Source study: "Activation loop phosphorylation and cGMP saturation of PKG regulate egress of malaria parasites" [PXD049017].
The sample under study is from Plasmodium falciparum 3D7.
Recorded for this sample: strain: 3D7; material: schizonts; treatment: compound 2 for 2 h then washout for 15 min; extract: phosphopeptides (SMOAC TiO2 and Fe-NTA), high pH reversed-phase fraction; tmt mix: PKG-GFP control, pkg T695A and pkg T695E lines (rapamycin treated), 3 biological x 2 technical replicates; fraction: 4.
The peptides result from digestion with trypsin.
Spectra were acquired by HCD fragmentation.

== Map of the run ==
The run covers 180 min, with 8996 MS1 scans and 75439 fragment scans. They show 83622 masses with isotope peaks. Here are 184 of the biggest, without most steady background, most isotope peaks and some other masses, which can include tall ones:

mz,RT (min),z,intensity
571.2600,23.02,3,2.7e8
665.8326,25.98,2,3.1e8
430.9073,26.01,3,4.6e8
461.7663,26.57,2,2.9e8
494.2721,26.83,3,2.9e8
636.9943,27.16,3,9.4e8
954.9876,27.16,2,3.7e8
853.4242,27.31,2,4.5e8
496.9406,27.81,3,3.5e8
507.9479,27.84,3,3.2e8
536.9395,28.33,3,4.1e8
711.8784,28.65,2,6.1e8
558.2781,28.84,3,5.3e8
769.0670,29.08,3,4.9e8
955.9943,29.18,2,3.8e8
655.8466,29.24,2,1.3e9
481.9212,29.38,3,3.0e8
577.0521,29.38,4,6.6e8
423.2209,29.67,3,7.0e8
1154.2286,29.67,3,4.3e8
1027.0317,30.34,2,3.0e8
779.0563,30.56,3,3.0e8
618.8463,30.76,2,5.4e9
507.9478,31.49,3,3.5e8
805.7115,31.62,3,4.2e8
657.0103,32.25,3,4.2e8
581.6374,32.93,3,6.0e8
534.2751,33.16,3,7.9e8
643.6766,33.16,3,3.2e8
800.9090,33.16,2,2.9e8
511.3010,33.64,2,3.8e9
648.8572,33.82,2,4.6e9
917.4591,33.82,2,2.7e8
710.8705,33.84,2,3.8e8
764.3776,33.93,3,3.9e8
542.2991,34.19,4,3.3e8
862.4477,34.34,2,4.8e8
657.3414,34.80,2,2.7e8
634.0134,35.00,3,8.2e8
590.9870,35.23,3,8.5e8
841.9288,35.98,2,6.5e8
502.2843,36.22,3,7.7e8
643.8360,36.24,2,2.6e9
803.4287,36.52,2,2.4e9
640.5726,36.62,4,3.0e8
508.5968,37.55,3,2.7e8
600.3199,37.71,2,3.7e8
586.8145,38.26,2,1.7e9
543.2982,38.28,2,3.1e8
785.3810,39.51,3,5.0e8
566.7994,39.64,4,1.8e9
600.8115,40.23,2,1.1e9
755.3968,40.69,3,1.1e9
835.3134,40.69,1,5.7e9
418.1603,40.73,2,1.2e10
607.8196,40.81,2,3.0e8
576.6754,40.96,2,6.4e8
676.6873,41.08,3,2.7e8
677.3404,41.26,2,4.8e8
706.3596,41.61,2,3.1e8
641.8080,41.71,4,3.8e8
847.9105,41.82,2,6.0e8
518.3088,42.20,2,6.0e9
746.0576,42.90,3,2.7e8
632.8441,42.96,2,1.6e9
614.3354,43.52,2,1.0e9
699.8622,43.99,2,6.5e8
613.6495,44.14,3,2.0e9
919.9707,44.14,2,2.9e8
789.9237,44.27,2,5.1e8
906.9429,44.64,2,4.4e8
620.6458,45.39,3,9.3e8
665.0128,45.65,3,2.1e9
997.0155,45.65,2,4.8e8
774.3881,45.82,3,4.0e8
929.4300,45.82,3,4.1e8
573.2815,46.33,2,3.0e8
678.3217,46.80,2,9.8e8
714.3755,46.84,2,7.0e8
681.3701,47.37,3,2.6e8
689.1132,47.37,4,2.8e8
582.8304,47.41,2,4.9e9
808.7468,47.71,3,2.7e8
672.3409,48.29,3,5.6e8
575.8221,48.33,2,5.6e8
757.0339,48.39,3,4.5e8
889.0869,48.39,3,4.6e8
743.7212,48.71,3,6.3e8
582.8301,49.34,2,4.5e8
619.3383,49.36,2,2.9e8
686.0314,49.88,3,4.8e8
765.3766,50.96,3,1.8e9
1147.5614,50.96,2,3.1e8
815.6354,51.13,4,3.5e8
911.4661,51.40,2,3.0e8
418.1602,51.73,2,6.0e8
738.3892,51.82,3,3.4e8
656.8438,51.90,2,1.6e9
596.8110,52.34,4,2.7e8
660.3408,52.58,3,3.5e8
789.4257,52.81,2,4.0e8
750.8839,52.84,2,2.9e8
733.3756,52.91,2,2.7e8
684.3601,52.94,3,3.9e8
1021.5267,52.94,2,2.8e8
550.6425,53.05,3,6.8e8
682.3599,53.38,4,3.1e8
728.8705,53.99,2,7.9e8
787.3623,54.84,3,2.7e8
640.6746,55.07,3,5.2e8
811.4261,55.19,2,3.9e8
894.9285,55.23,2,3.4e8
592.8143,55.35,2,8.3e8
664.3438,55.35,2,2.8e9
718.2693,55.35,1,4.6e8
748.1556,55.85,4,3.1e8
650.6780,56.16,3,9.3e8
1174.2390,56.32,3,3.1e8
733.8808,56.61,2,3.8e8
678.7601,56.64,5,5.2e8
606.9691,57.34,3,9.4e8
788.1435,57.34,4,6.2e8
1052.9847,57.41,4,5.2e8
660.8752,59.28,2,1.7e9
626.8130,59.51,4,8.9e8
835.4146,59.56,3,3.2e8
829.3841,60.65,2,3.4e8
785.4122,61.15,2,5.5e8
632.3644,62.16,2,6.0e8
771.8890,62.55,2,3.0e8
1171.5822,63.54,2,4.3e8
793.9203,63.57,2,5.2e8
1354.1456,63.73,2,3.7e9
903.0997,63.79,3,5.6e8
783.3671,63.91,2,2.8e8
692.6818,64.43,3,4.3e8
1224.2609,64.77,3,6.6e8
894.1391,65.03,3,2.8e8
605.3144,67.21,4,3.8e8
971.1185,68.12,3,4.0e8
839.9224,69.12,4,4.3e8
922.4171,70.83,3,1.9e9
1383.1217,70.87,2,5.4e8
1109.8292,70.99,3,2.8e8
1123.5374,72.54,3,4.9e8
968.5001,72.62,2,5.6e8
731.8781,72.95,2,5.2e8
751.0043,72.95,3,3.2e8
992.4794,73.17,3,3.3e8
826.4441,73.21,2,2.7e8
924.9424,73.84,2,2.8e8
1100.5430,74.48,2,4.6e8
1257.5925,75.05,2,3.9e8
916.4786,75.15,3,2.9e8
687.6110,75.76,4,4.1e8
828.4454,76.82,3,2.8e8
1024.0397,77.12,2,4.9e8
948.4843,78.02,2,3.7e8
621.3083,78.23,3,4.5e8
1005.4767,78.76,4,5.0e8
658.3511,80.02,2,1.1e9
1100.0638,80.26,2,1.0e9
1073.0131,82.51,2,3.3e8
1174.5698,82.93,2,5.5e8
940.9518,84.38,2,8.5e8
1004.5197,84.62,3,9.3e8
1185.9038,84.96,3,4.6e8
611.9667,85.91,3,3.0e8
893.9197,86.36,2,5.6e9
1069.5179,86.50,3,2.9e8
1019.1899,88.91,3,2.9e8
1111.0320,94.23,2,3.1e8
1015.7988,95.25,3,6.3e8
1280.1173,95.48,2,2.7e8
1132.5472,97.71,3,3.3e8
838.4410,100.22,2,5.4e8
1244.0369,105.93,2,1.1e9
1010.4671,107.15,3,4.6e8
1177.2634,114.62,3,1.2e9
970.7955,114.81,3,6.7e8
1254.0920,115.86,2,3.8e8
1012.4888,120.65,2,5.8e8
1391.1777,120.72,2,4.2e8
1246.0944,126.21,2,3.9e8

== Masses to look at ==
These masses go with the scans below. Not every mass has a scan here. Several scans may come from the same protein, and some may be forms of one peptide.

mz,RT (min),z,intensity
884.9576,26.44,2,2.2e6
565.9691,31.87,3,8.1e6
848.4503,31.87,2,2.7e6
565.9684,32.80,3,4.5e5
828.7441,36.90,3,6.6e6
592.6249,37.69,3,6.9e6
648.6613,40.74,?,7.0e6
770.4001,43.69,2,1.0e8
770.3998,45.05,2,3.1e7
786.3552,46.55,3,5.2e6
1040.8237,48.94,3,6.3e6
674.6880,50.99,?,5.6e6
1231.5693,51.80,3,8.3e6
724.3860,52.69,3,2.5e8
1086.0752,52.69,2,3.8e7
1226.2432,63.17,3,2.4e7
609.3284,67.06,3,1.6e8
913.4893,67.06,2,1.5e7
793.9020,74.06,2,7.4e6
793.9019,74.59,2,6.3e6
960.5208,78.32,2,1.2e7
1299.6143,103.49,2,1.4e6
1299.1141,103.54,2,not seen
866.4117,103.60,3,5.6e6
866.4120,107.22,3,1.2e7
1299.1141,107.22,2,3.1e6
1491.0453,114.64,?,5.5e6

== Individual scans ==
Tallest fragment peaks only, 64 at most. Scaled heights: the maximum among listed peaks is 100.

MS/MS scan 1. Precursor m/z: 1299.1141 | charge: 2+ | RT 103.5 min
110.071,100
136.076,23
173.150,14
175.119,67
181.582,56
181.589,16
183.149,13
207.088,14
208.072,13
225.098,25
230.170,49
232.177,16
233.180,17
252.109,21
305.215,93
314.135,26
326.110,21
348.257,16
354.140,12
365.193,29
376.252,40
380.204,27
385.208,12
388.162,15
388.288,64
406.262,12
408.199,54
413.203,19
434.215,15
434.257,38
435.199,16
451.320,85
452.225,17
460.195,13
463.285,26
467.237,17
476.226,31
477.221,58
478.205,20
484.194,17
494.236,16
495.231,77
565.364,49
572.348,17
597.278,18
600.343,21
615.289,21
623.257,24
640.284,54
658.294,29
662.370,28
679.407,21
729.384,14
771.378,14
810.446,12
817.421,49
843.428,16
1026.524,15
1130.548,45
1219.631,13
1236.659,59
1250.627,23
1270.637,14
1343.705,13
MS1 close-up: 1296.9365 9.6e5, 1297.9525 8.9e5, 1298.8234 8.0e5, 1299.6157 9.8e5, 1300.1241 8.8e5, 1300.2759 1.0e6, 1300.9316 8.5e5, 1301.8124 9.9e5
Peak assignments:
m/z 110.071: immonium H
m/z 305.215: tag ion
m/z 175.119: y1
m/z 817.421: y6
m/z 1130.548: y9
m/z 376.252: b1
m/z 476.226: y3
m/z 463.285: b2
m/z 314.135: internal PTD
m/z 600.343: b3
m/z 413.203: internal VPTD
m/z 572.348: a3
m/z 348.257: a1
m/z 843.428: b5
m/z 729.384: b4
m/z 1270.637: b10-H3PO4
m/z 354.140: internal SHE
Candidates:
1) (tmtpro)-ASHENTSGS(ph)LVPTDVLEWDR - 0.45
2) (tmtpro)-ASHENTS(ph)GSLVPTDVLEWDR - 0.40
3) (tmtpro)-ASHENT(ph)SGSLVPTDVLEWDR - 0.10
From: histone acetyltransferase (PF3D7_0416400, C0H4A7)

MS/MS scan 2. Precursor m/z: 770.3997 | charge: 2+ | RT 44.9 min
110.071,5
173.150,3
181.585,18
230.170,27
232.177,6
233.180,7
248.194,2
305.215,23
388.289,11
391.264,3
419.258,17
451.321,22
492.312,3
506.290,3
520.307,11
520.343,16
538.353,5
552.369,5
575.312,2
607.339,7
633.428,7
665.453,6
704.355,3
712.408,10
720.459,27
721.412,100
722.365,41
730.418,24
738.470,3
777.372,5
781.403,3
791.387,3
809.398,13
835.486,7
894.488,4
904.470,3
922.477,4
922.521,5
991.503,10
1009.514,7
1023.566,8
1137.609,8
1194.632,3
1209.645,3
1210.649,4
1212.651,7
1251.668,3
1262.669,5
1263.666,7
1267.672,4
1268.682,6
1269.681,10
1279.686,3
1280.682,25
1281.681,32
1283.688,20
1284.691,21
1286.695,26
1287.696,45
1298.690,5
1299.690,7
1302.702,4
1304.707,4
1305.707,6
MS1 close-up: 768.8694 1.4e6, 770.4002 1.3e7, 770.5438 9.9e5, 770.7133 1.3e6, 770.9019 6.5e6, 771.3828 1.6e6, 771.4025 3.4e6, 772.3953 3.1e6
Peak assignments:
m/z 721.412: precursor-H3PO4²⁺
m/z 722.365: b4
m/z 720.459: y4-H3PO4
m/z 305.215: tag ion
m/z 451.321: y1
m/z 419.258: b1
m/z 520.343: y2-H3PO4
m/z 809.398: b5
m/z 520.307: b2
m/z 991.503: b7-H3PO4
m/z 1023.566: y7-H3PO4
m/z 835.486: y5-H3PO4
m/z 607.339: b3
m/z 633.428: y3-H3PO4
m/z 922.521: y6-H3PO4
m/z 894.488: a6
m/z 922.477: b6
m/z 492.312: a2
m/z 791.387: b5-H2O
m/z 904.470: b6-H2O
m/z 781.403: a5
m/z 391.264: a1
m/z 704.355: b4-H2O
Candidates:
1) (tmtpro)-NTSDSLS(ph)K(tmtpro) - 0.99
From: histone acetyltransferase (PF3D7_0416400, C0H4A7)

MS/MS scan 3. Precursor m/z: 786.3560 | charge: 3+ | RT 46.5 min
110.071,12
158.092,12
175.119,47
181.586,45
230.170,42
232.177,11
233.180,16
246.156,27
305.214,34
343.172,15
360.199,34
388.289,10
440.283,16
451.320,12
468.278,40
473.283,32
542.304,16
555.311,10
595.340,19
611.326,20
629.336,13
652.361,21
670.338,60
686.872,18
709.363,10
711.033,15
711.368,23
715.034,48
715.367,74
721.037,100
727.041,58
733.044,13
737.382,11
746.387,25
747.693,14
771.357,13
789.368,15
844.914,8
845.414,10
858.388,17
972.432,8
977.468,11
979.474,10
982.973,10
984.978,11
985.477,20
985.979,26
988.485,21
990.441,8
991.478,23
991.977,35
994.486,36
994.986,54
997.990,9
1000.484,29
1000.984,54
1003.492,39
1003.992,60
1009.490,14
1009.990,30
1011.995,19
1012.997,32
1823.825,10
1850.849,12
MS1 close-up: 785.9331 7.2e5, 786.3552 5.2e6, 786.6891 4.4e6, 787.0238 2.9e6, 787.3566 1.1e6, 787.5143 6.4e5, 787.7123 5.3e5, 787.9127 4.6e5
Peak assignments:
m/z 670.338: b3
m/z 175.119: y1
m/z 468.278: b1
m/z 360.199: y3
m/z 305.214: tag ion
m/z 473.283: y4
m/z 246.156: y2
m/z 652.361: b6²⁺
m/z 595.340: b5²⁺
m/z 686.872: b7-H3PO4²⁺
m/z 542.304: y5-H3PO4
m/z 440.283: a1
m/z 343.172: y3-NH3
m/z 789.368: y7-H3PO4
m/z 629.336: y6-H3PO4
m/z 158.092: y1-NH3
m/z 555.311: b2
Candidates:
1) (tmtpro)-YSDSK(tmtpro)NS(ph)C(cam)SS(ph)INAR - 0.90
2) (tmtpro)-YSDSK(tmtpro)NS(ph)C(cam)S(ph)SINAR - 0.05
From: histone acetyltransferase (PF3D7_0416400, C0H4A7)

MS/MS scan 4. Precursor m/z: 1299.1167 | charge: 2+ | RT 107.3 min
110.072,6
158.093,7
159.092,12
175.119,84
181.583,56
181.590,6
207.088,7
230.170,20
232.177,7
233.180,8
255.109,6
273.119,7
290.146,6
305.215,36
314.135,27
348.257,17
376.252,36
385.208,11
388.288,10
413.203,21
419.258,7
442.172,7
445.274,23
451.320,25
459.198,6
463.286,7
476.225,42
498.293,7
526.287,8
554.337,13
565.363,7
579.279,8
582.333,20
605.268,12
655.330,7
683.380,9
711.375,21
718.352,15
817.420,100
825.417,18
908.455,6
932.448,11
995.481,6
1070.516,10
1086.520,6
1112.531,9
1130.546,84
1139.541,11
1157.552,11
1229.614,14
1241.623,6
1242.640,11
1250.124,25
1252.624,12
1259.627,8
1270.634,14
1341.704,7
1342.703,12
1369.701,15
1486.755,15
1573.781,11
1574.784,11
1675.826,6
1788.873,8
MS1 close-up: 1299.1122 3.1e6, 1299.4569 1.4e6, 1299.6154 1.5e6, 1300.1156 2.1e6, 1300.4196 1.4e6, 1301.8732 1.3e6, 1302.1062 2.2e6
Peak assignments:
m/z 817.420: y6
m/z 175.119: y1
m/z 1130.546: y9
m/z 476.225: y3
m/z 376.252: b1
m/z 305.215: tag ion
m/z 314.135: internal PTD
m/z 1250.124: precursor-H3PO4²⁺
m/z 445.274: b2-H3PO4
m/z 711.375: b4-H3PO4
m/z 413.203: internal VPTD
m/z 582.333: b3-H3PO4
m/z 825.417: b5-H3PO4
m/z 348.257: a1
m/z 1369.701: b11-H3PO4
m/z 1486.755: y13
m/z 718.352: y5
m/z 1270.634: b10-H3PO4
m/z 1229.614: y10
m/z 159.092: immonium W
m/z 605.268: y4
m/z 1342.703: y11
m/z 1574.784: y14 13C
m/z 932.448: y7
m/z 1157.552: b9-H3PO4
m/z 1573.781: y14
m/z 1070.516: b8-H3PO4
m/z 1112.531: y9-H2O
m/z 1788.873: y16
m/z 526.287: internal PTDVL
m/z 655.330: internal PTDVLE
m/z 273.119: y2-NH3
m/z 158.093: y1-NH3
m/z 459.198: y3-NH3
m/z 110.072: immonium H
m/z 290.146: y2
Candidates:
1) (tmtpro)-AS(ph)HENTSGSLVPTDVLEWDR - 0.99
From: histone acetyltransferase (PF3D7_0416400, C0H4A7)

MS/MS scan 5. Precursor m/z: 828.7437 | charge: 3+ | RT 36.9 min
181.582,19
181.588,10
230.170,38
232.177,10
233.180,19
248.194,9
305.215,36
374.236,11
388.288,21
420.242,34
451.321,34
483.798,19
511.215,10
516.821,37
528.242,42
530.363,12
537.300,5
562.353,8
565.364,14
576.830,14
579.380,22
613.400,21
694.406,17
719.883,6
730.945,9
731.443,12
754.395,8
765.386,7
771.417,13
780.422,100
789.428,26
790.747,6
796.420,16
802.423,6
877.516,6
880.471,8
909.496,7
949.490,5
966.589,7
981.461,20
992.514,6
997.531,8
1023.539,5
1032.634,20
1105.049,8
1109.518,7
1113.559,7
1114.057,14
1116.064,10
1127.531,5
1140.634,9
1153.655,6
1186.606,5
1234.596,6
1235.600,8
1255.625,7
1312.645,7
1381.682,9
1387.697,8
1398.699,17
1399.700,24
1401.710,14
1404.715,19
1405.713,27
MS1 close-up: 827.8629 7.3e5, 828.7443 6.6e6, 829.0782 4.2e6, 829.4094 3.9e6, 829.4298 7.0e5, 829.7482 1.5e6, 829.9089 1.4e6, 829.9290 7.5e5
Peak assignments:
m/z 305.215: tag ion
m/z 451.321: y1
m/z 483.798: b3²⁺
m/z 694.406: y3
m/z 576.830: b5²⁺
m/z 565.364: y2
m/z 1235.600: y9-H3PO4 13C
m/z 880.471: y5
m/z 966.589: b3
m/z 1234.596: y9-H3PO4
m/z 949.490: y6-H3PO4
Candidates:
1) (tmtpro)-K(tmtpro)NDADGNNS(ph)GEENK(tmtpro) - 0.90
From: histone acetyltransferase (PF3D7_0416400, C0H4A7)

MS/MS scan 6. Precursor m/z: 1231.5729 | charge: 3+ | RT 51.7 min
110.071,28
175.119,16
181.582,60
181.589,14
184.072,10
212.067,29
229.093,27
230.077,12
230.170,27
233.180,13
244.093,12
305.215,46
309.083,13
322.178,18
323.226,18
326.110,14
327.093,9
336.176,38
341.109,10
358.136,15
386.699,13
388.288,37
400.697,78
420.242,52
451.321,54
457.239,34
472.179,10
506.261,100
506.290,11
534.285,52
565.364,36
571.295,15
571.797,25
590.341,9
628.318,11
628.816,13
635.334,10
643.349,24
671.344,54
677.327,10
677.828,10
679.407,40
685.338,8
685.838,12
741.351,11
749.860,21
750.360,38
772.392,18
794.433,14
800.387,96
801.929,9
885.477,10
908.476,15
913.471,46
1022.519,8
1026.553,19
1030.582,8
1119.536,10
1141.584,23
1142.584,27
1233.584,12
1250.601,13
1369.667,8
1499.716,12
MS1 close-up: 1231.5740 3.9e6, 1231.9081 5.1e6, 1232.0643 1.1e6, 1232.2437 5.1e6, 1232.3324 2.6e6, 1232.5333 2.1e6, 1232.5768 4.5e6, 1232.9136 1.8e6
Peak assignments:
m/z 800.387: b4
m/z 400.697: b4²⁺
m/z 671.344: b3
m/z 451.321: y1
m/z 420.242: b1
m/z 534.285: b2
m/z 913.471: b5
m/z 305.215: tag ion
m/z 679.407: y3
m/z 336.176: b3²⁺
m/z 565.364: y2
m/z 457.239: b5²⁺
m/z 110.071: immonium H
m/z 1142.584: b7 13C
m/z 229.093: internal NN
m/z 643.349: a3
m/z 1141.584: b7
m/z 749.860: b10²⁺
m/z 1026.553: b6
m/z 772.392: a4
m/z 908.476: y5
m/z 358.136: internal NNE
m/z 571.295: b7²⁺
m/z 794.433: y4
m/z 1250.601: y8
m/z 628.816: b8²⁺ 13C
m/z 230.077: internal DN
m/z 244.093: internal NE
m/z 685.838: b9²⁺ 13C
m/z 1233.584: y8-NH3
m/z 506.290: a2
m/z 628.318: b8²⁺
m/z 741.351: b10-NH3²⁺
m/z 885.477: a5
m/z 1119.536: y7-NH3
m/z 472.179: internal NNNE
m/z 1022.519: y6
m/z 1369.667: b9
m/z 685.338: b9²⁺
Candidates:
1) (tmtpro)-DNHEILDNNEIM(ox)NNNENVNNNNDNNK(tmtpro) - 0.99
From: histone acetyltransferase (PF3D7_0416400, C0H4A7)

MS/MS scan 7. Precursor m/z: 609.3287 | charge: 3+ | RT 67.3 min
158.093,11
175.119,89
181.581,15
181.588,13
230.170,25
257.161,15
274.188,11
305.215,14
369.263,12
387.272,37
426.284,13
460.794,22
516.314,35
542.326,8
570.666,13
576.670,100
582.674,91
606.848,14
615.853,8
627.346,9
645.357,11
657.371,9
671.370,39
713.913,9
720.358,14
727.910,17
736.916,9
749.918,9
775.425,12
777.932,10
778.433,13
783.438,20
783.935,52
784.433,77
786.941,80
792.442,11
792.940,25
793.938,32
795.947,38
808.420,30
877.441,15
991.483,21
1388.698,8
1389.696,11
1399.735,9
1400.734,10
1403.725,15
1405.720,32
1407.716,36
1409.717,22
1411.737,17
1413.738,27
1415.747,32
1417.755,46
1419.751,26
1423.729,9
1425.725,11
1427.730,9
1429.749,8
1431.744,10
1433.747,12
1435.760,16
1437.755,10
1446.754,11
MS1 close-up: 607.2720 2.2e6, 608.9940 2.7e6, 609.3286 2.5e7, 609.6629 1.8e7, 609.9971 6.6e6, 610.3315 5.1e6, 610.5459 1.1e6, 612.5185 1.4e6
Peak assignments:
m/z 576.670: precursor-H3PO4³⁺
m/z 175.119: y1
m/z 671.370: b6-H3PO4²⁺
m/z 387.272: y3
m/z 516.314: y4
m/z 808.420: y6
m/z 460.794: b3-H3PO4²⁺
m/z 991.483: y8-H3PO4
m/z 727.910: b7-H3PO4²⁺
m/z 257.161: y2-NH3
m/z 877.441: y7-H3PO4
m/z 305.215: tag ion
m/z 606.848: b5-H3PO4²⁺
m/z 720.358: b6²⁺
m/z 426.284: b2²⁺
m/z 369.263: b1²⁺
m/z 274.188: y2
m/z 645.357: y5
m/z 158.093: y1-NH3
m/z 627.346: y5-H2O
m/z 542.326: b4-H3PO4²⁺
Candidates:
1) (tmtpro)-K(tmtpro)NS(ph)YEELVR - 0.99
From: histone acetyltransferase (PF3D7_0416400, C0H4A7)

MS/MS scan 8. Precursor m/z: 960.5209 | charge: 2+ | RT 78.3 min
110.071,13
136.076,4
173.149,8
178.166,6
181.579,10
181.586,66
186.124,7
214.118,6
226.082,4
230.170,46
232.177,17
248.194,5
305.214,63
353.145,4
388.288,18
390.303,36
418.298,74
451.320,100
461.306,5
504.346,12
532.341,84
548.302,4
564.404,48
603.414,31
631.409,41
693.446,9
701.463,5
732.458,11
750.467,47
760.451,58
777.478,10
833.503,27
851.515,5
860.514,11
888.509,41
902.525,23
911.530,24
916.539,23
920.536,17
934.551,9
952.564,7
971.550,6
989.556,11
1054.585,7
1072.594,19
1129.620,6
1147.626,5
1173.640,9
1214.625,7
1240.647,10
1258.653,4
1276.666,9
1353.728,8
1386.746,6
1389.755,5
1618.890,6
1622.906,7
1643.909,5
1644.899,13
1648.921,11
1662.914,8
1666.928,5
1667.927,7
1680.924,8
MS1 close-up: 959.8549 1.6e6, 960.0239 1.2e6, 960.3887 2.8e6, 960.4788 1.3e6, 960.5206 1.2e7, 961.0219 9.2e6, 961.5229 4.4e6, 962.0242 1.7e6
Peak assignments:
m/z 451.320: y1
m/z 532.341: b2
m/z 418.298: b1
m/z 305.214: tag ion
m/z 760.451: b4
m/z 564.404: y2
m/z 750.467: y4
m/z 631.409: b3
m/z 888.509: b5
m/z 390.303: a1
m/z 603.414: a3
m/z 833.503: y5-H3PO4
m/z 911.530: precursor-H3PO4²⁺
m/z 1072.594: b7-H3PO4
m/z 504.346: a2
m/z 732.458: y4-H2O
m/z 989.556: b6
m/z 860.514: a5
m/z 934.551: y6-H3PO4
m/z 693.446: y3
m/z 186.124: internal NV-CO
m/z 1129.620: b8-H3PO4
m/z 214.118: internal NV
m/z 971.550: b6-H2O
m/z 1258.653: b9-H3PO4
Candidates:
1) (tmtpro)-LNVEQTT(ph)GEIK(tmtpro) - 0.85
2) (tmtpro)-LNVEQT(ph)TGEIK(tmtpro) - 0.15
From: histone acetyltransferase (PF3D7_0416400, C0H4A7)

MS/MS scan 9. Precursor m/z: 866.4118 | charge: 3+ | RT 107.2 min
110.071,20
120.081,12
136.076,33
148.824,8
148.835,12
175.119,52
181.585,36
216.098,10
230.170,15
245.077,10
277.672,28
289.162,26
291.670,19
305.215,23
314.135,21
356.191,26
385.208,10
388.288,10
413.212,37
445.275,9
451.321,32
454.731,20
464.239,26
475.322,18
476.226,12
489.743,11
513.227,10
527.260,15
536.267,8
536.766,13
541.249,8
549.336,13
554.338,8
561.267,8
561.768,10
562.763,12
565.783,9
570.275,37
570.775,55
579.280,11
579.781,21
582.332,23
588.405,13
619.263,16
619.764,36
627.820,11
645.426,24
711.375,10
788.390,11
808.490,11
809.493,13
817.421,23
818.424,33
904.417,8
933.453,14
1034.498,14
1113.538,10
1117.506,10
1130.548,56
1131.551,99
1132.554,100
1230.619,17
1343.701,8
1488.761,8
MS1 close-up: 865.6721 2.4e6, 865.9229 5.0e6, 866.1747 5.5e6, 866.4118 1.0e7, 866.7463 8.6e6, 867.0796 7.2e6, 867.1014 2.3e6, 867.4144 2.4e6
The same neutral mass as scan 4, in a different charge state and at about the same time. Shared peaks include that scan's y1, y3, y6 and y9.
Peak assignments:
m/z 1130.548: y9
m/z 175.119: y1
m/z 413.212: b5-H3PO4²⁺
m/z 356.191: b4-H3PO4²⁺
m/z 817.421: y6
m/z 305.215: tag ion
m/z 582.332: b3-H3PO4
m/z 314.135: internal PTD
m/z 110.071: immonium H
m/z 291.670: b3-H3PO4²⁺
m/z 619.263: b9-H2O²⁺
m/z 476.226: y3
m/z 579.280: b9-H3PO4²⁺
m/z 711.375: b4-H3PO4
m/z 445.275: b2-H3PO4
m/z 565.783: y9²⁺
Candidates:
1) (tmtpro)-AS(ph)HENTSGSLVPTDVLEWDR - 0.90
From: histone acetyltransferase (PF3D7_0416400, C0H4A7)
Likely interfering peptide: (tmtpro)-GILGYTEDEVVSQDFVHDNR/3 at m/z 866.43, with y2 289.162, b2 475.322, y4 541.249, b3 588.405, b4 645.426, b5 808.490, y9 1117.506

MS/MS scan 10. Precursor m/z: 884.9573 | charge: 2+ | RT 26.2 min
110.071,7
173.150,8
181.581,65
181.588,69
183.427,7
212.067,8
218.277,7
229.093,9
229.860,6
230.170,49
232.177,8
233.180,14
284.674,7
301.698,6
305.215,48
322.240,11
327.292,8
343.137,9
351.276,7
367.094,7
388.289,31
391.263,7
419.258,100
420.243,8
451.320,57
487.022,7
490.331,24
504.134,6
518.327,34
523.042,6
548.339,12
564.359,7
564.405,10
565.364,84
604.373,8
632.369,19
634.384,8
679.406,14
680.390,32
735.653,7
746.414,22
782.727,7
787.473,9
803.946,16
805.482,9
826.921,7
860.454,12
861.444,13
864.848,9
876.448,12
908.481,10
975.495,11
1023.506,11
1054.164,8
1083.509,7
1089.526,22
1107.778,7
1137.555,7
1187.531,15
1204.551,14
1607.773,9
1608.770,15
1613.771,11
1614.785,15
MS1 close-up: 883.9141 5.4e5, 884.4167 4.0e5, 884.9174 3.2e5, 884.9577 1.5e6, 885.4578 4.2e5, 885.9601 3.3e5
Peak assignments:
m/z 419.258: b1
m/z 565.364: y2
m/z 451.320: y1
m/z 305.215: tag ion
m/z 518.327: b2
m/z 680.390: y3
m/z 490.331: a2
m/z 1089.526: b7
m/z 746.414: b4
m/z 632.369: b3
m/z 1187.531: b8-NH3
m/z 1204.551: b8
m/z 860.454: b5
m/z 876.448: precursor-NH3²⁺
m/z 548.339: y2-NH3
m/z 1023.506: y6
m/z 229.093: internal NN
m/z 343.137: internal NNN
m/z 604.373: a3
m/z 391.263: a1
m/z 1137.555: y7
Candidates:
1) (tmtpro)-NVNNNNDN(deam)NK(tmtpro) - 0.95
From: histone acetyltransferase (PF3D7_0416400, C0H4A7)

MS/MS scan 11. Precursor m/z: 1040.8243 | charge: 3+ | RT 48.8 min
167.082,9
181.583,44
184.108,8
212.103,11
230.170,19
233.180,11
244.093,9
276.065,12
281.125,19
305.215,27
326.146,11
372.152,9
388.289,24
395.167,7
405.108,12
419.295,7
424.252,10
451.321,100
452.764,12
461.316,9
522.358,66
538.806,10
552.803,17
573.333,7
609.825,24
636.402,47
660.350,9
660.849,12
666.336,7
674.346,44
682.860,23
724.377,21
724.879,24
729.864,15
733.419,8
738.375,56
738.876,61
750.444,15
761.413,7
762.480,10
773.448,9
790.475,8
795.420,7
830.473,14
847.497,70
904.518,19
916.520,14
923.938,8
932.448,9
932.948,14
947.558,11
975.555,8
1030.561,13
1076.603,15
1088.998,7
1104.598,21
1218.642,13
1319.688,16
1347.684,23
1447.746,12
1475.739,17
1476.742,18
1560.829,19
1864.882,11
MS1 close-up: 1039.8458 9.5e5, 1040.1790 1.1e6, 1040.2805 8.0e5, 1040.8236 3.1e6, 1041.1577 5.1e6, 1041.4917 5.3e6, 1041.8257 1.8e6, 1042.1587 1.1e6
Peak assignments:
m/z 451.321: y1
m/z 847.497: y5
m/z 522.358: y2
m/z 738.876: b10²⁺ 13C
m/z 738.375: b10²⁺
m/z 636.402: y3
m/z 674.346: b9²⁺
m/z 305.215: tag ion
m/z 609.825: b8²⁺
m/z 1347.684: b9
m/z 1104.598: b7
m/z 904.518: b5
m/z 1476.742: b10 13C
m/z 552.803: b7²⁺
m/z 1475.739: b10
m/z 1319.688: a9
m/z 729.864: b10-NH3²⁺
m/z 750.444: y4
m/z 1076.603: a7
m/z 932.948: b13²⁺ 13C
m/z 916.520: y6-H3PO4
m/z 830.473: y5-NH3
m/z 1030.561: y7-H3PO4
m/z 1218.642: b8
m/z 452.764: b5²⁺
m/z 405.108: internal C(cam)DE
m/z 276.065: internal C(cam)D
m/z 1447.746: a10
m/z 212.103: internal PN
m/z 947.558: a6
m/z 326.146: internal PNN
m/z 424.252: y5²⁺
m/z 762.480: a4
m/z 244.093: internal EN
m/z 773.448: b4-NH3
m/z 932.448: b13²⁺
m/z 372.152: internal NEQ
m/z 461.316: b1
m/z 733.419: y4-NH3
m/z 790.475: b4
m/z 923.938: b13-NH3²⁺
m/z 184.108: internal PN-CO
m/z 975.555: b6
m/z 573.333: b2-NH3
Candidates:
1) (tmtpro)-RETVNAENEQIC(cam)DENS(ph)PNNAK(tmtpro) - 0.99
From: histone acetyltransferase (PF3D7_0416400, C0H4A7)

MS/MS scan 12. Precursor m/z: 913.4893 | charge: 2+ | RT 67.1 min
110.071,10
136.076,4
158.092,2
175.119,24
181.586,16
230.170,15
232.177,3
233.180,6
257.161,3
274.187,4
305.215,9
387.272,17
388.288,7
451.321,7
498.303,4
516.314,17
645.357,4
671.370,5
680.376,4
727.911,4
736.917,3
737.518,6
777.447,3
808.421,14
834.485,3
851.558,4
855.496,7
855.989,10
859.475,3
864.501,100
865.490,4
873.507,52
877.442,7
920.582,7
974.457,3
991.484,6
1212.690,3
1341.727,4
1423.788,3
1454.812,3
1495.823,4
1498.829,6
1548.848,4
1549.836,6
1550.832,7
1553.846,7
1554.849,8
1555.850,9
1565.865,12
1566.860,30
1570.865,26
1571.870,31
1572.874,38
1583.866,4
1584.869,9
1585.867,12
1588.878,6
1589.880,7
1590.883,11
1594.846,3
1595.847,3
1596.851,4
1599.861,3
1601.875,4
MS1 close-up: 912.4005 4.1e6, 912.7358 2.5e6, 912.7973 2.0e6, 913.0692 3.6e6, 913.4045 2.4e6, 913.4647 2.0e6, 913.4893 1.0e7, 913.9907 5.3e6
The same neutral mass as scan 7, at another charge and at about the same time. Recurring here: scan 7's y1, y2, y3, y4, y5 and y6.
Peak assignments:
m/z 864.501: precursor-H3PO4²⁺
m/z 175.119: y1
m/z 516.314: y4
m/z 387.272: y3
m/z 808.421: y6
m/z 305.215: tag ion
m/z 920.582: b3-H3PO4
m/z 877.442: y7-H3PO4
m/z 991.484: y8-H3PO4
m/z 737.518: b1
m/z 671.370: b6-H3PO4²⁺
m/z 645.357: y5
m/z 274.187: y2
m/z 1341.727: b6-H3PO4
m/z 498.303: y4-H2O
m/z 136.076: immonium Y
m/z 851.558: b2
m/z 727.911: b7-H3PO4²⁺
m/z 1212.690: b5-H3PO4
m/z 1454.812: b7-H3PO4
m/z 777.447: b8-H3PO4²⁺
m/z 257.161: y2-NH3
m/z 158.092: y1-NH3
Candidates:
1) (tmtpro)-K(tmtpro)NS(ph)YEELVR - 0.99
From: histone acetyltransferase (PF3D7_0416400, C0H4A7)

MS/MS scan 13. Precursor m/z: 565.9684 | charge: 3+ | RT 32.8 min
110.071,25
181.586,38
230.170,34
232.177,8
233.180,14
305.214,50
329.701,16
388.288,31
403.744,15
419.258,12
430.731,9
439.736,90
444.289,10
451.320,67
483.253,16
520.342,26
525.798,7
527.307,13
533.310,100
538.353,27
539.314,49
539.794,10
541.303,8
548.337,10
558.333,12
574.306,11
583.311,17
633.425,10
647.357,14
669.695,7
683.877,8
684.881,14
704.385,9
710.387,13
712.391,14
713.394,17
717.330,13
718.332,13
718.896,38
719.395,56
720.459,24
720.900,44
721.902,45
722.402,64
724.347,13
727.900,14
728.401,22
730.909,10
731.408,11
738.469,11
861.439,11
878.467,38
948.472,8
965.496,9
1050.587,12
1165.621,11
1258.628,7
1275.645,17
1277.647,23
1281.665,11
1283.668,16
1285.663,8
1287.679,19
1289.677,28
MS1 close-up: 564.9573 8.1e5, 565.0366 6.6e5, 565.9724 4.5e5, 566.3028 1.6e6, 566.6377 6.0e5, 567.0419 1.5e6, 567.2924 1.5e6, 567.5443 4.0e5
Relative to scan 2, the neutral mass is about 156.10 Da heavier. The peaks in common include that scan's y1. Shifted by that mass: scan 2's b4 to 878.467 (b5 here), b5 to 965.496 (b6 here).
Peak assignments:
m/z 533.310: precursor-H3PO4³⁺
m/z 439.736: b5²⁺
m/z 451.320: y1
m/z 305.214: tag ion
m/z 878.467: b5
m/z 520.342: y2-H3PO4
m/z 720.459: y4-H3PO4
m/z 713.394: y3-H2O
m/z 483.253: b6²⁺
m/z 329.701: b3-H2O²⁺
m/z 558.333: b2-NH3
m/z 731.408: y3
m/z 574.306: b8-H3PO4²⁺
m/z 861.439: b5-NH3
m/z 539.794: b7²⁺
m/z 633.425: y3-H3PO4
m/z 965.496: b6
m/z 430.731: b5-H2O²⁺
m/z 948.472: b6-NH3
Candidates:
1) (tmtpro)-RNTSDSLS(ph)K(tmtpro) - 0.98
From: histone acetyltransferase (PF3D7_0416400, C0H4A7)

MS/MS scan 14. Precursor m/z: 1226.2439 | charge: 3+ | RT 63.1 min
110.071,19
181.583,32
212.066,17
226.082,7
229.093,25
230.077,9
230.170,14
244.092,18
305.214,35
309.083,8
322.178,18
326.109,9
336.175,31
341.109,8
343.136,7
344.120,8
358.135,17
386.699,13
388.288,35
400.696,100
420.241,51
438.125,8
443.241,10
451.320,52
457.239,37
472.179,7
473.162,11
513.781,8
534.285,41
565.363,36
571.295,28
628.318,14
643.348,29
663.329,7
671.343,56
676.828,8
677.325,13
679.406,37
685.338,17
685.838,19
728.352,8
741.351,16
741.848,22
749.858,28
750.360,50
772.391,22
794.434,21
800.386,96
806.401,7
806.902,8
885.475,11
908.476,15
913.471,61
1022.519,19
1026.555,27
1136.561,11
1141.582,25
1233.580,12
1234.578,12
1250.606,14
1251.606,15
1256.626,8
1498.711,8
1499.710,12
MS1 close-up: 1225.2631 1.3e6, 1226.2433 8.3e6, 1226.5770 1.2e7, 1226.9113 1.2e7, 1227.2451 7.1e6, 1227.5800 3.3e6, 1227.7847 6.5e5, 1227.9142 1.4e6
Against scan 6, the neutral mass is about 15.99 Da lighter. Shared peaks include scan 6's b10²⁺, y1, y2, y3, y4, y5, y6 and y8.
Peak assignments:
m/z 400.696: b4²⁺
m/z 800.386: b4
m/z 913.471: b5
m/z 671.343: b3
m/z 451.320: y1
m/z 420.241: b1
m/z 750.360: b10²⁺ 13C
m/z 534.285: b2
m/z 679.406: y3
m/z 457.239: b5²⁺
m/z 565.363: y2
m/z 305.214: tag ion
m/z 336.175: b3²⁺
m/z 643.348: a3
m/z 571.295: b7²⁺
m/z 749.858: b10²⁺
m/z 1026.555: b6
m/z 229.093: internal NN
m/z 1141.582: b7
m/z 772.391: a4
m/z 741.848: b10-NH3²⁺ 13C
m/z 794.434: y4
m/z 685.838: b9²⁺ 13C
m/z 110.071: immonium H
m/z 1022.519: y6
m/z 244.092: internal NE
m/z 685.338: b9²⁺
m/z 358.135: internal NNE
m/z 741.351: b10-NH3²⁺
m/z 1251.606: y8 13C
m/z 908.476: y5
m/z 628.318: b8²⁺
m/z 1250.606: y8
m/z 1234.578: y8-NH3 13C
m/z 1233.580: y8-NH3
m/z 1499.710: b10 13C
m/z 885.475: a5
m/z 473.162: internal DNNE
m/z 1136.561: y7
m/z 230.077: internal DN
m/z 344.120: internal DNN
m/z 513.781: b6²⁺
m/z 676.828: b9-NH3²⁺
m/z 1498.711: b10
m/z 806.902: b11²⁺ 13C
m/z 343.136: internal NNN
m/z 226.082: internal NE-H2O
m/z 472.179: internal NNNE
m/z 806.401: b11²⁺
Candidates:
1) (tmtpro)-DNHEILDNNEIMNNNENVNNNNDNNK(tmtpro) - 0.99
From: histone acetyltransferase (PF3D7_0416400, C0H4A7)

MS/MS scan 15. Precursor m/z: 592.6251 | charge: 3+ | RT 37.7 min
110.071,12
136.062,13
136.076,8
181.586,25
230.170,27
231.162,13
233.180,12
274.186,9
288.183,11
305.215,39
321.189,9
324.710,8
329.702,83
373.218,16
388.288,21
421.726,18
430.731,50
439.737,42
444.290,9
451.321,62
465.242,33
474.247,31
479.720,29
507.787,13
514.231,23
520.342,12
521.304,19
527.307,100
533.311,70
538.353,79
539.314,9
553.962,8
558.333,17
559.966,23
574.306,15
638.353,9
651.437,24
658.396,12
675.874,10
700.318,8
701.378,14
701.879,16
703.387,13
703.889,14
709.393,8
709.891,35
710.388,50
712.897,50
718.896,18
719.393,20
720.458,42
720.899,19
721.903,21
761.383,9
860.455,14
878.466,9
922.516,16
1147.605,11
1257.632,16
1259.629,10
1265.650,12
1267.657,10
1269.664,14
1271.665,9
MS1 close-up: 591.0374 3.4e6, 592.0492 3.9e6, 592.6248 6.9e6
Peak assignments:
m/z 329.702: b3-H3PO4²⁺
m/z 538.353: y2
m/z 451.321: y1
m/z 430.731: b5-H3PO4²⁺
m/z 720.458: y4-H3PO4
m/z 305.215: tag ion
m/z 479.720: b5²⁺
m/z 651.437: y3
m/z 559.966: precursor-H3PO4³⁺
m/z 514.231: b6-H3PO4²⁺
m/z 558.333: b2-NH3
m/z 373.218: b4-H3PO4²⁺
m/z 922.516: y6-H3PO4
m/z 860.455: b5-H3PO4
m/z 231.162: b1²⁺
m/z 658.396: b3-H3PO4
m/z 520.342: y2-H2O
m/z 288.183: b2²⁺
Candidates:
1) (tmtpro)-RNT(ph)SDS(ph)LSK(tmtpro) - 0.98
From: histone acetyltransferase (PF3D7_0416400, C0H4A7)

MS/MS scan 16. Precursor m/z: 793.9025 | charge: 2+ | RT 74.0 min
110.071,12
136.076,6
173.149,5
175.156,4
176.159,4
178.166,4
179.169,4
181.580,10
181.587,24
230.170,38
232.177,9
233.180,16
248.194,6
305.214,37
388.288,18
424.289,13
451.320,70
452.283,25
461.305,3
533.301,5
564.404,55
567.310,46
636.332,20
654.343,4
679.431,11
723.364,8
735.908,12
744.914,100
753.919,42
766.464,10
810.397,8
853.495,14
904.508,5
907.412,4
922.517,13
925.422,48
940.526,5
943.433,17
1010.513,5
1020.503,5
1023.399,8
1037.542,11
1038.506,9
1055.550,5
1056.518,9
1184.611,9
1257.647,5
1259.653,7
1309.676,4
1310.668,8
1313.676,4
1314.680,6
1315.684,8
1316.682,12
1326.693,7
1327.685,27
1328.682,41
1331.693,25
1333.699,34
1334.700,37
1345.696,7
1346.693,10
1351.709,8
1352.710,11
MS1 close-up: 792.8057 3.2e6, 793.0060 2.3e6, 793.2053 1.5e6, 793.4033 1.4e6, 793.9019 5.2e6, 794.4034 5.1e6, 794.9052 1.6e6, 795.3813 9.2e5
Peak assignments:
m/z 744.914: precursor-H3PO4²⁺
m/z 451.320: y1
m/z 564.404: y2
m/z 925.422: b6-H3PO4
m/z 567.310: b2
m/z 305.214: tag ion
m/z 452.283: b1
m/z 636.332: b3-H3PO4
m/z 853.495: y5
m/z 424.289: a1
m/z 922.517: y6-H3PO4
m/z 1037.542: y7-H3PO4
m/z 679.431: y3
m/z 766.464: y4
m/z 1038.506: b7-H3PO4
m/z 1023.399: b6
m/z 723.364: b4-H3PO4
m/z 810.397: b5-H3PO4
m/z 1020.503: y6
Candidates:
1) (tmtpro)-FDS(ph)SSDIK(tmtpro) - 0.80
2) (tmtpro)-FDSS(ph)SDIK(tmtpro) - 0.20
From: histone acetyltransferase (PF3D7_0416400, C0H4A7)

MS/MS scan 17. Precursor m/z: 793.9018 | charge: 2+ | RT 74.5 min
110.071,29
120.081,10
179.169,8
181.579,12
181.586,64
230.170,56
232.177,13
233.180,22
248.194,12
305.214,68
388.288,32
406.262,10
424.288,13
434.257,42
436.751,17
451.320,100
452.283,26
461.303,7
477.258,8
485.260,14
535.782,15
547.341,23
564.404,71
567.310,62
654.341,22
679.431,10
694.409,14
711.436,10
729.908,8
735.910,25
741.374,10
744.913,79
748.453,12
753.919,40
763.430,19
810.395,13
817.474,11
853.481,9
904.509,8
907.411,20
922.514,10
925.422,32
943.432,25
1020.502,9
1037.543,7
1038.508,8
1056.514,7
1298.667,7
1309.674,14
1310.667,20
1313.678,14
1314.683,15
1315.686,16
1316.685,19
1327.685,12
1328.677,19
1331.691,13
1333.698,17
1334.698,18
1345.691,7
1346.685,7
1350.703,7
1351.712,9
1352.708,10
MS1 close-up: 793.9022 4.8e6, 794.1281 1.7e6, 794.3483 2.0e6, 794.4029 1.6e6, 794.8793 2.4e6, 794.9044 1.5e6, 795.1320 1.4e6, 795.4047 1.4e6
Peak assignments:
m/z 451.320: y1
m/z 744.913: precursor-H3PO4²⁺
m/z 564.404: y2
m/z 305.214: tag ion
m/z 567.310: b2
m/z 925.422: b6-H3PO4
m/z 452.283: b1
m/z 654.341: b3
m/z 810.395: b5-H3PO4
m/z 424.288: a1
m/z 748.453: y4-H3PO4
m/z 120.081: immonium F
m/z 741.374: b4
m/z 679.431: y3
m/z 922.514: y6-H3PO4
m/z 1020.502: y6
m/z 1038.508: b7-H3PO4
m/z 1037.543: y7-H3PO4
Candidates:
1) (tmtpro)-FDSSS(ph)DIK(tmtpro) - 0.98
From: histone acetyltransferase (PF3D7_0416400, C0H4A7)

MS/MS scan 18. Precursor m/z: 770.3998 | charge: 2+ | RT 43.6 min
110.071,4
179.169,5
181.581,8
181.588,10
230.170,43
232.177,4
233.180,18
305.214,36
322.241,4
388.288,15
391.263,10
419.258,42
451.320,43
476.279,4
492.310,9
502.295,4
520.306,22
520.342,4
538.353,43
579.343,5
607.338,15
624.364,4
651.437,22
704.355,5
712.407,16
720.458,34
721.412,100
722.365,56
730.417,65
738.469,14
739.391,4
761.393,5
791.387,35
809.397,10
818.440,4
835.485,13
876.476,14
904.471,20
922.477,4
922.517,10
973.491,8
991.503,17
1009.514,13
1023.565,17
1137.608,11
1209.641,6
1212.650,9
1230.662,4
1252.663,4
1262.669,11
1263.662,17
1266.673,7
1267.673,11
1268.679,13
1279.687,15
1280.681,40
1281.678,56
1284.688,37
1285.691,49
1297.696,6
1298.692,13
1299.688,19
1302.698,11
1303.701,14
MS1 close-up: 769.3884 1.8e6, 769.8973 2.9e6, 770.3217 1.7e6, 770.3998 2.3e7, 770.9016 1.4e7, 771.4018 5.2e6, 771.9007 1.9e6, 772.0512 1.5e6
The same precursor as scan 2. A modification may sit on another residue here, which would move the fragments between the two sites. The peaks in common include scan 2's b1, b2, b3, b4 and y1.
Peak assignments:
m/z 721.412: precursor-H3PO4²⁺
m/z 722.365: b4
m/z 451.320: y1
m/z 538.353: y2
m/z 419.258: b1
m/z 305.214: tag ion
m/z 791.387: b5-H3PO4
m/z 720.458: y4-H3PO4
m/z 651.437: y3
m/z 520.306: b2
m/z 904.471: b6-H3PO4
m/z 991.503: b7-H3PO4
m/z 1023.565: y7-H3PO4
m/z 607.338: b3
m/z 835.485: y5-H3PO4
m/z 922.517: y6-H3PO4
m/z 391.263: a1
m/z 492.310: a2
m/z 761.393: precursor-H2O²⁺
m/z 579.343: a3
m/z 704.355: b4-H2O
m/z 520.342: y2-H2O
m/z 818.440: y4
m/z 502.295: b2-H2O
Candidates:
1) (tmtpro)-NTSDS(ph)LSK(tmtpro) - 0.95
From: histone acetyltransferase (PF3D7_0416400, C0H4A7)

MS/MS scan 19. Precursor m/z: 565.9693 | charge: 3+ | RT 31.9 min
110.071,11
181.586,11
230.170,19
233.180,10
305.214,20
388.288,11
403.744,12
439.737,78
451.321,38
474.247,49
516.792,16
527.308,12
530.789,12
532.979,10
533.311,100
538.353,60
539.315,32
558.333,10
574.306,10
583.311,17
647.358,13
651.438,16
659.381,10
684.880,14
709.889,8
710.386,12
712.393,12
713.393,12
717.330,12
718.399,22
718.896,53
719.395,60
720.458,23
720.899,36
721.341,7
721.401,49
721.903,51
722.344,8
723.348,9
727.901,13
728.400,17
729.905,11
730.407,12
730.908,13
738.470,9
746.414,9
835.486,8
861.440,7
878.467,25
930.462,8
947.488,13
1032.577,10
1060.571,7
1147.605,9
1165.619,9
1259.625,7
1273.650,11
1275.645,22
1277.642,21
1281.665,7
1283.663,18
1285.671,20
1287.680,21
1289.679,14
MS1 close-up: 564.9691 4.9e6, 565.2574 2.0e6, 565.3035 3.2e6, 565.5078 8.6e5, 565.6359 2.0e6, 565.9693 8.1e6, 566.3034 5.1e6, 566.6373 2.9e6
The same precursor as scan 13. A modification may sit on another residue here, which would move the fragments between the two sites. Recurring here: scan 13's b5, b5²⁺ and y1.
Peak assignments:
m/z 533.311: precursor-H3PO4³⁺
m/z 439.737: b5²⁺
m/z 538.353: y2
m/z 474.247: b6-H3PO4²⁺
m/z 451.321: y1
m/z 878.467: b5
m/z 720.458: y4-H3PO4
m/z 305.214: tag ion
m/z 651.438: y3
m/z 947.488: b6-H3PO4
m/z 530.789: b7-H3PO4²⁺
m/z 558.333: b2-NH3
m/z 574.306: b8-H3PO4²⁺
m/z 659.381: b3-NH3
m/z 1147.605: b8-H3PO4
m/z 746.414: b4-NH3
m/z 835.486: y5-H3PO4
m/z 861.440: b5-NH3
m/z 1060.571: b7-H3PO4
Candidates:
1) (tmtpro)-RNTSDS(ph)LSK(tmtpro) - 0.99
From: histone acetyltransferase (PF3D7_0416400, C0H4A7)

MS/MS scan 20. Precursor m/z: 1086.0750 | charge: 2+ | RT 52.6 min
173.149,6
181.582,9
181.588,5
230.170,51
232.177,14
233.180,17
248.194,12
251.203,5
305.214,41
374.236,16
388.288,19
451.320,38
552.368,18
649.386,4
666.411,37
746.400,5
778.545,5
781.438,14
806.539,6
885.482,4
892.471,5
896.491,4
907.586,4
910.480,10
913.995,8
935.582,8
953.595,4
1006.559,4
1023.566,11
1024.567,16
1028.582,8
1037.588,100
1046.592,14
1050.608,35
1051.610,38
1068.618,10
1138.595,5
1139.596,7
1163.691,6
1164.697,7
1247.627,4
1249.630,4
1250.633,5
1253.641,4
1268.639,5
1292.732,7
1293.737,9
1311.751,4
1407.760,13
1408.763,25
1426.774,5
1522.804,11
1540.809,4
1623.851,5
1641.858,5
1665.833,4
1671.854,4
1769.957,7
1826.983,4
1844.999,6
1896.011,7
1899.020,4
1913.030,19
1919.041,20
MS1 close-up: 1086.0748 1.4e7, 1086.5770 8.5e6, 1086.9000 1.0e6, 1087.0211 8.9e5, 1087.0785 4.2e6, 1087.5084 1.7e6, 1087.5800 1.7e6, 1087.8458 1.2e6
Peak assignments:
m/z 305.214: tag ion
m/z 451.320: y1
m/z 1051.610: b4-H3PO4 13C
m/z 666.411: y3
m/z 1050.608: b4-H3PO4
m/z 552.368: y2
m/z 781.438: y4
m/z 1407.760: b7-H3PO4
m/z 1023.566: y6
m/z 910.480: y5
m/z 1293.737: b6-H3PO4 13C
m/z 935.582: b3-H3PO4
m/z 1292.732: b6-H3PO4
m/z 1164.697: b5-H3PO4 13C
m/z 1139.596: y7 13C
m/z 1163.691: b5-H3PO4
m/z 806.539: b2-H3PO4
m/z 1138.595: y7
m/z 1250.633: y8-H2O 13C
m/z 892.471: y5-H2O
m/z 649.386: y3-NH3
m/z 1249.630: y8-H2O
Candidates:
1) (tmtpro)-S(ph)K(tmtpro)EDIEDNTK(tmtpro) - 0.99
From: histone acetyltransferase (PF3D7_0416400, C0H4A7)

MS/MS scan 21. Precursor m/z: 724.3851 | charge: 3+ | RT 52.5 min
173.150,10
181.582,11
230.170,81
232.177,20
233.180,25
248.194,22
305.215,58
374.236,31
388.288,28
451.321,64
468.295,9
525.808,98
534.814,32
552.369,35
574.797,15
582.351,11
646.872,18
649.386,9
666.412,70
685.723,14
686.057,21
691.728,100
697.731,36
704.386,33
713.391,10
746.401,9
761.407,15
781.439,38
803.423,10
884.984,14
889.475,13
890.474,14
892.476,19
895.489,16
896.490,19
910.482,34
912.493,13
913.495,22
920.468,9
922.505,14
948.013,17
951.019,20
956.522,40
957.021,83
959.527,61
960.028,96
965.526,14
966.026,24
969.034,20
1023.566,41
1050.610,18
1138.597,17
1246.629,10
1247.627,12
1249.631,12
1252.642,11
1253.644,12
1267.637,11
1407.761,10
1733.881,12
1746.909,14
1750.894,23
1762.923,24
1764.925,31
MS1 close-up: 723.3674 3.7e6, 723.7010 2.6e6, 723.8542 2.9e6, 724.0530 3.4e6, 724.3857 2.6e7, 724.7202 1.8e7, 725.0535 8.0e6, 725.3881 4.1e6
Same neutral mass as scan 20, at another charge and at about the same time. Recurring here: that scan's y1, y2, y3, y4, y5, y6 and y7.
Peak assignments:
m/z 691.728: precursor-H3PO4³⁺
m/z 525.808: b4-H3PO4²⁺
m/z 666.412: y3
m/z 451.321: y1
m/z 305.215: tag ion
m/z 1023.566: y6
m/z 781.439: y4
m/z 552.369: y2
m/z 910.482: y5
m/z 704.386: b7-H3PO4²⁺
m/z 892.476: y5-H2O
m/z 1050.610: b4-H3PO4
m/z 646.872: b6-H3PO4²⁺
m/z 1138.597: y7
m/z 761.407: b8-H3PO4²⁺
m/z 574.797: b4²⁺
m/z 1249.631: y8-H2O
m/z 582.351: b5-H3PO4²⁺
m/z 1267.637: y8
m/z 1407.761: b7-H3PO4
m/z 468.295: b3-H3PO4²⁺
m/z 649.386: y3-NH3
Candidates:
1) (tmtpro)-S(ph)K(tmtpro)EDIEDNTK(tmtpro) - 0.99
From: histone acetyltransferase (PF3D7_0416400, C0H4A7)

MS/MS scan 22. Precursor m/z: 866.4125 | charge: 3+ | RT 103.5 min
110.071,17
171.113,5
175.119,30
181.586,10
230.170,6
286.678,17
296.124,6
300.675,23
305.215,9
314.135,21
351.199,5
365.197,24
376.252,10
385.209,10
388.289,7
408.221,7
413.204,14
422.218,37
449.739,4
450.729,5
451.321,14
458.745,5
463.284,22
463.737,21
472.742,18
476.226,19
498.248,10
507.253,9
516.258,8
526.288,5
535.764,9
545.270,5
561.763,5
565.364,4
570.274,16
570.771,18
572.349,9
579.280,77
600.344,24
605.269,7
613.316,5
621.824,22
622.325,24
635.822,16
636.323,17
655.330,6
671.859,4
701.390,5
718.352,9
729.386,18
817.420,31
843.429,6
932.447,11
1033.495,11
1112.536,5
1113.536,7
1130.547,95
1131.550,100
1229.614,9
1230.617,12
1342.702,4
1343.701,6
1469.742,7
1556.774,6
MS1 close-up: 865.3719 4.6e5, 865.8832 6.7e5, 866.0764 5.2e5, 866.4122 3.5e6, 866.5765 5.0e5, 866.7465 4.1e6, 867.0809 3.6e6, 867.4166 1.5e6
The same precursor as scan 9, but 4 min earlier. A modification may sit on another residue here, which would move the fragments between the two sites. The peaks in common include scan 9's y1, y3, y6 and y9.
Peak assignments:
m/z 1131.550: y9 13C
m/z 1130.547: y9
m/z 579.280: b9-H3PO4²⁺
m/z 422.218: b5²⁺
m/z 817.420: y6
m/z 175.119: y1
m/z 600.344: b3
m/z 365.197: b4²⁺
m/z 300.675: b3²⁺
m/z 463.284: b2
m/z 314.135: internal PTD
m/z 463.737: b6-H2O²⁺
m/z 476.226: y3
m/z 729.386: b4
m/z 472.742: b6²⁺
m/z 110.071: immonium H
m/z 636.323: b10-H3PO4²⁺ 13C
m/z 635.822: b10-H3PO4²⁺
m/z 413.204: internal VPTD
m/z 1230.617: y10 13C
m/z 932.447: y7
m/z 1033.495: y8
m/z 376.252: b1
m/z 305.215: tag ion
m/z 535.764: b8-H3PO4²⁺
m/z 572.349: a3
m/z 507.253: b7-H3PO4²⁺
m/z 1229.614: y10
m/z 718.352: y5
m/z 605.269: y4
m/z 1113.536: y9-H2O 13C
m/z 843.429: b5
m/z 655.330: internal PTDVLE
m/z 296.124: internal PTD-H2O
m/z 1343.701: y11 13C
m/z 1112.536: y9-H2O
m/z 701.390: a4
m/z 526.288: internal PTDVL
m/z 1342.702: y11
m/z 671.859: y11²⁺
Candidates:
1) (tmtpro)-ASHENTS(ph)GSLVPTDVLEWDR - 0.50
2) (tmtpro)-ASHENT(ph)SGSLVPTDVLEWDR - 0.35
3) (tmtpro)-ASHENTSGS(ph)LVPTDVLEWDR - 0.10
From: histone acetyltransferase (PF3D7_0416400, C0H4A7)

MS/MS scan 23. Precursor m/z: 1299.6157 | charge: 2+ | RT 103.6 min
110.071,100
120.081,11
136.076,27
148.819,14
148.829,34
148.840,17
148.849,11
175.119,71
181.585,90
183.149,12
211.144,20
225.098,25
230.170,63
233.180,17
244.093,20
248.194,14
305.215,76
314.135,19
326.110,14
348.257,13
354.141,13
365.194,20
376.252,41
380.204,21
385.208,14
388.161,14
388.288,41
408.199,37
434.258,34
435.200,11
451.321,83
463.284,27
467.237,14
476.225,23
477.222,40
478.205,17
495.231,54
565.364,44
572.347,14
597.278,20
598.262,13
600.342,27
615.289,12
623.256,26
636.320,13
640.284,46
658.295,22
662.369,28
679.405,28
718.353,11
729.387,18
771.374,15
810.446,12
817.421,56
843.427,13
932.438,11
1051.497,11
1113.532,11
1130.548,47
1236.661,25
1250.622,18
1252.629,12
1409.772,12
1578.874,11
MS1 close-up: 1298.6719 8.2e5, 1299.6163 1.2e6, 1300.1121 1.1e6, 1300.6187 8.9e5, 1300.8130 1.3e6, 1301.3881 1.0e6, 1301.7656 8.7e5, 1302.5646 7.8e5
Peak assignments:
m/z 110.071: immonium H
m/z 305.215: tag ion
m/z 175.119: y1
m/z 817.421: y6
m/z 1130.548: y9
m/z 376.252: b1
m/z 600.342: b3
m/z 463.284: b2
m/z 476.225: y3
m/z 314.135: internal PTD
m/z 729.387: b4
m/z 572.347: a3
m/z 348.257: a1
m/z 843.427: b5
m/z 354.141: internal SHE
m/z 718.353: y5
m/z 932.438: y7
Candidates:
1) (tmtpro)-ASHENTSGS(ph)LVPTDVLEWDR via the M+1 peak - 0.50
2) (tmtpro)-ASHENTS(ph)GSLVPTDVLEWDR via the M+1 peak - 0.35
3) (tmtpro)-ASHENT(ph)SGSLVPTDVLEWDR via the M+1 peak - 0.10
From: histone acetyltransferase (PF3D7_0416400, C0H4A7)

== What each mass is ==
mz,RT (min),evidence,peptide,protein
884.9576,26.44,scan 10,(tmtpro)-NVNNNNDN(deam)NK(tmtpro),histone acetyltransferase (C0H4A7)
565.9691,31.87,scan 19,(tmtpro)-RNTSDS(ph)LSK(tmtpro),histone acetyltransferase (C0H4A7)
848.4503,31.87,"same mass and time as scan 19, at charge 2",(tmtpro)-RNTSDS(ph)LSK(tmtpro),histone acetyltransferase (C0H4A7)
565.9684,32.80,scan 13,(tmtpro)-RNTSDSLS(ph)K(tmtpro),histone acetyltransferase (C0H4A7)
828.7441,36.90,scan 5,(tmtpro)-K(tmtpro)NDADGNNS(ph)GEENK(tmtpro),histone acetyltransferase (C0H4A7)
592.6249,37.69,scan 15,(tmtpro)-RNT(ph)SDS(ph)LSK(tmtpro),histone acetyltransferase (C0H4A7)
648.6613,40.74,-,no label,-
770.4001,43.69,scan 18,(tmtpro)-NTSDS(ph)LSK(tmtpro),histone acetyltransferase (C0H4A7)
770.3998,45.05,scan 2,(tmtpro)-NTSDSLS(ph)K(tmtpro),histone acetyltransferase (C0H4A7)
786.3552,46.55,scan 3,(tmtpro)-YSDSK(tmtpro)NS(ph)C(cam)SS(ph)INAR (site uncertain),histone acetyltransferase (C0H4A7)
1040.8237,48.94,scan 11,(tmtpro)-RETVNAENEQIC(cam)DENS(ph)PNNAK(tmtpro),histone acetyltransferase (C0H4A7)
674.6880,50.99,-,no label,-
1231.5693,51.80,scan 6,(tmtpro)-DNHEILDNNEIM(ox)NNNENVNNNNDNNK(tmtpro),histone acetyltransferase (C0H4A7)
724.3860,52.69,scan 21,(tmtpro)-S(ph)K(tmtpro)EDIEDNTK(tmtpro),histone acetyltransferase (C0H4A7)
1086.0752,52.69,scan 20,(tmtpro)-S(ph)K(tmtpro)EDIEDNTK(tmtpro),histone acetyltransferase (C0H4A7)
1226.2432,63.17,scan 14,(tmtpro)-DNHEILDNNEIMNNNENVNNNNDNNK(tmtpro),histone acetyltransferase (C0H4A7)
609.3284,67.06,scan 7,(tmtpro)-K(tmtpro)NS(ph)YEELVR,histone acetyltransferase (C0H4A7)
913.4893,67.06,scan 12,(tmtpro)-K(tmtpro)NS(ph)YEELVR,histone acetyltransferase (C0H4A7)
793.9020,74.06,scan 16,(tmtpro)-FDS(ph)SSDIK(tmtpro) (site uncertain),histone acetyltransferase (C0H4A7)
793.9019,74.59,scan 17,(tmtpro)-FDSSS(ph)DIK(tmtpro),histone acetyltransferase (C0H4A7)
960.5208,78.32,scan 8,(tmtpro)-LNVEQTT(ph)GEIK(tmtpro) (site uncertain),histone acetyltransferase (C0H4A7)
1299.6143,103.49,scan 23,(tmtpro)-ASHENTSGS(ph)LVPTDVLEWDR via the M+1 peak (site uncertain),histone acetyltransferase (C0H4A7)
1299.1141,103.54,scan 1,(tmtpro)-ASHENTSGS(ph)LVPTDVLEWDR (site uncertain),histone acetyltransferase (C0H4A7)
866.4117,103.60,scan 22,(tmtpro)-ASHENTS(ph)GSLVPTDVLEWDR (site uncertain),histone acetyltransferase (C0H4A7)
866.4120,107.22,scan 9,(tmtpro)-AS(ph)HENTSGSLVPTDVLEWDR,histone acetyltransferase (C0H4A7)
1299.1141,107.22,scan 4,(tmtpro)-AS(ph)HENTSGSLVPTDVLEWDR,histone acetyltransferase (C0H4A7)
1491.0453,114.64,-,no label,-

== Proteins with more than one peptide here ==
- Scans 1, 2, 3, 4, 5, 6, 7, 8, 9, 10, 11, 12, 13, 14, 15, 16, 17, 18, 19, 20, 21, 22 and 23: 12 peptides of histone acetyltransferase (PF3D7_0416400, C0H4A7). These scans cover residues 9-19, 173-181, 217-224, 228-268, 310-328, 370-395, 439-452 and 476-489 of its 1259 residues.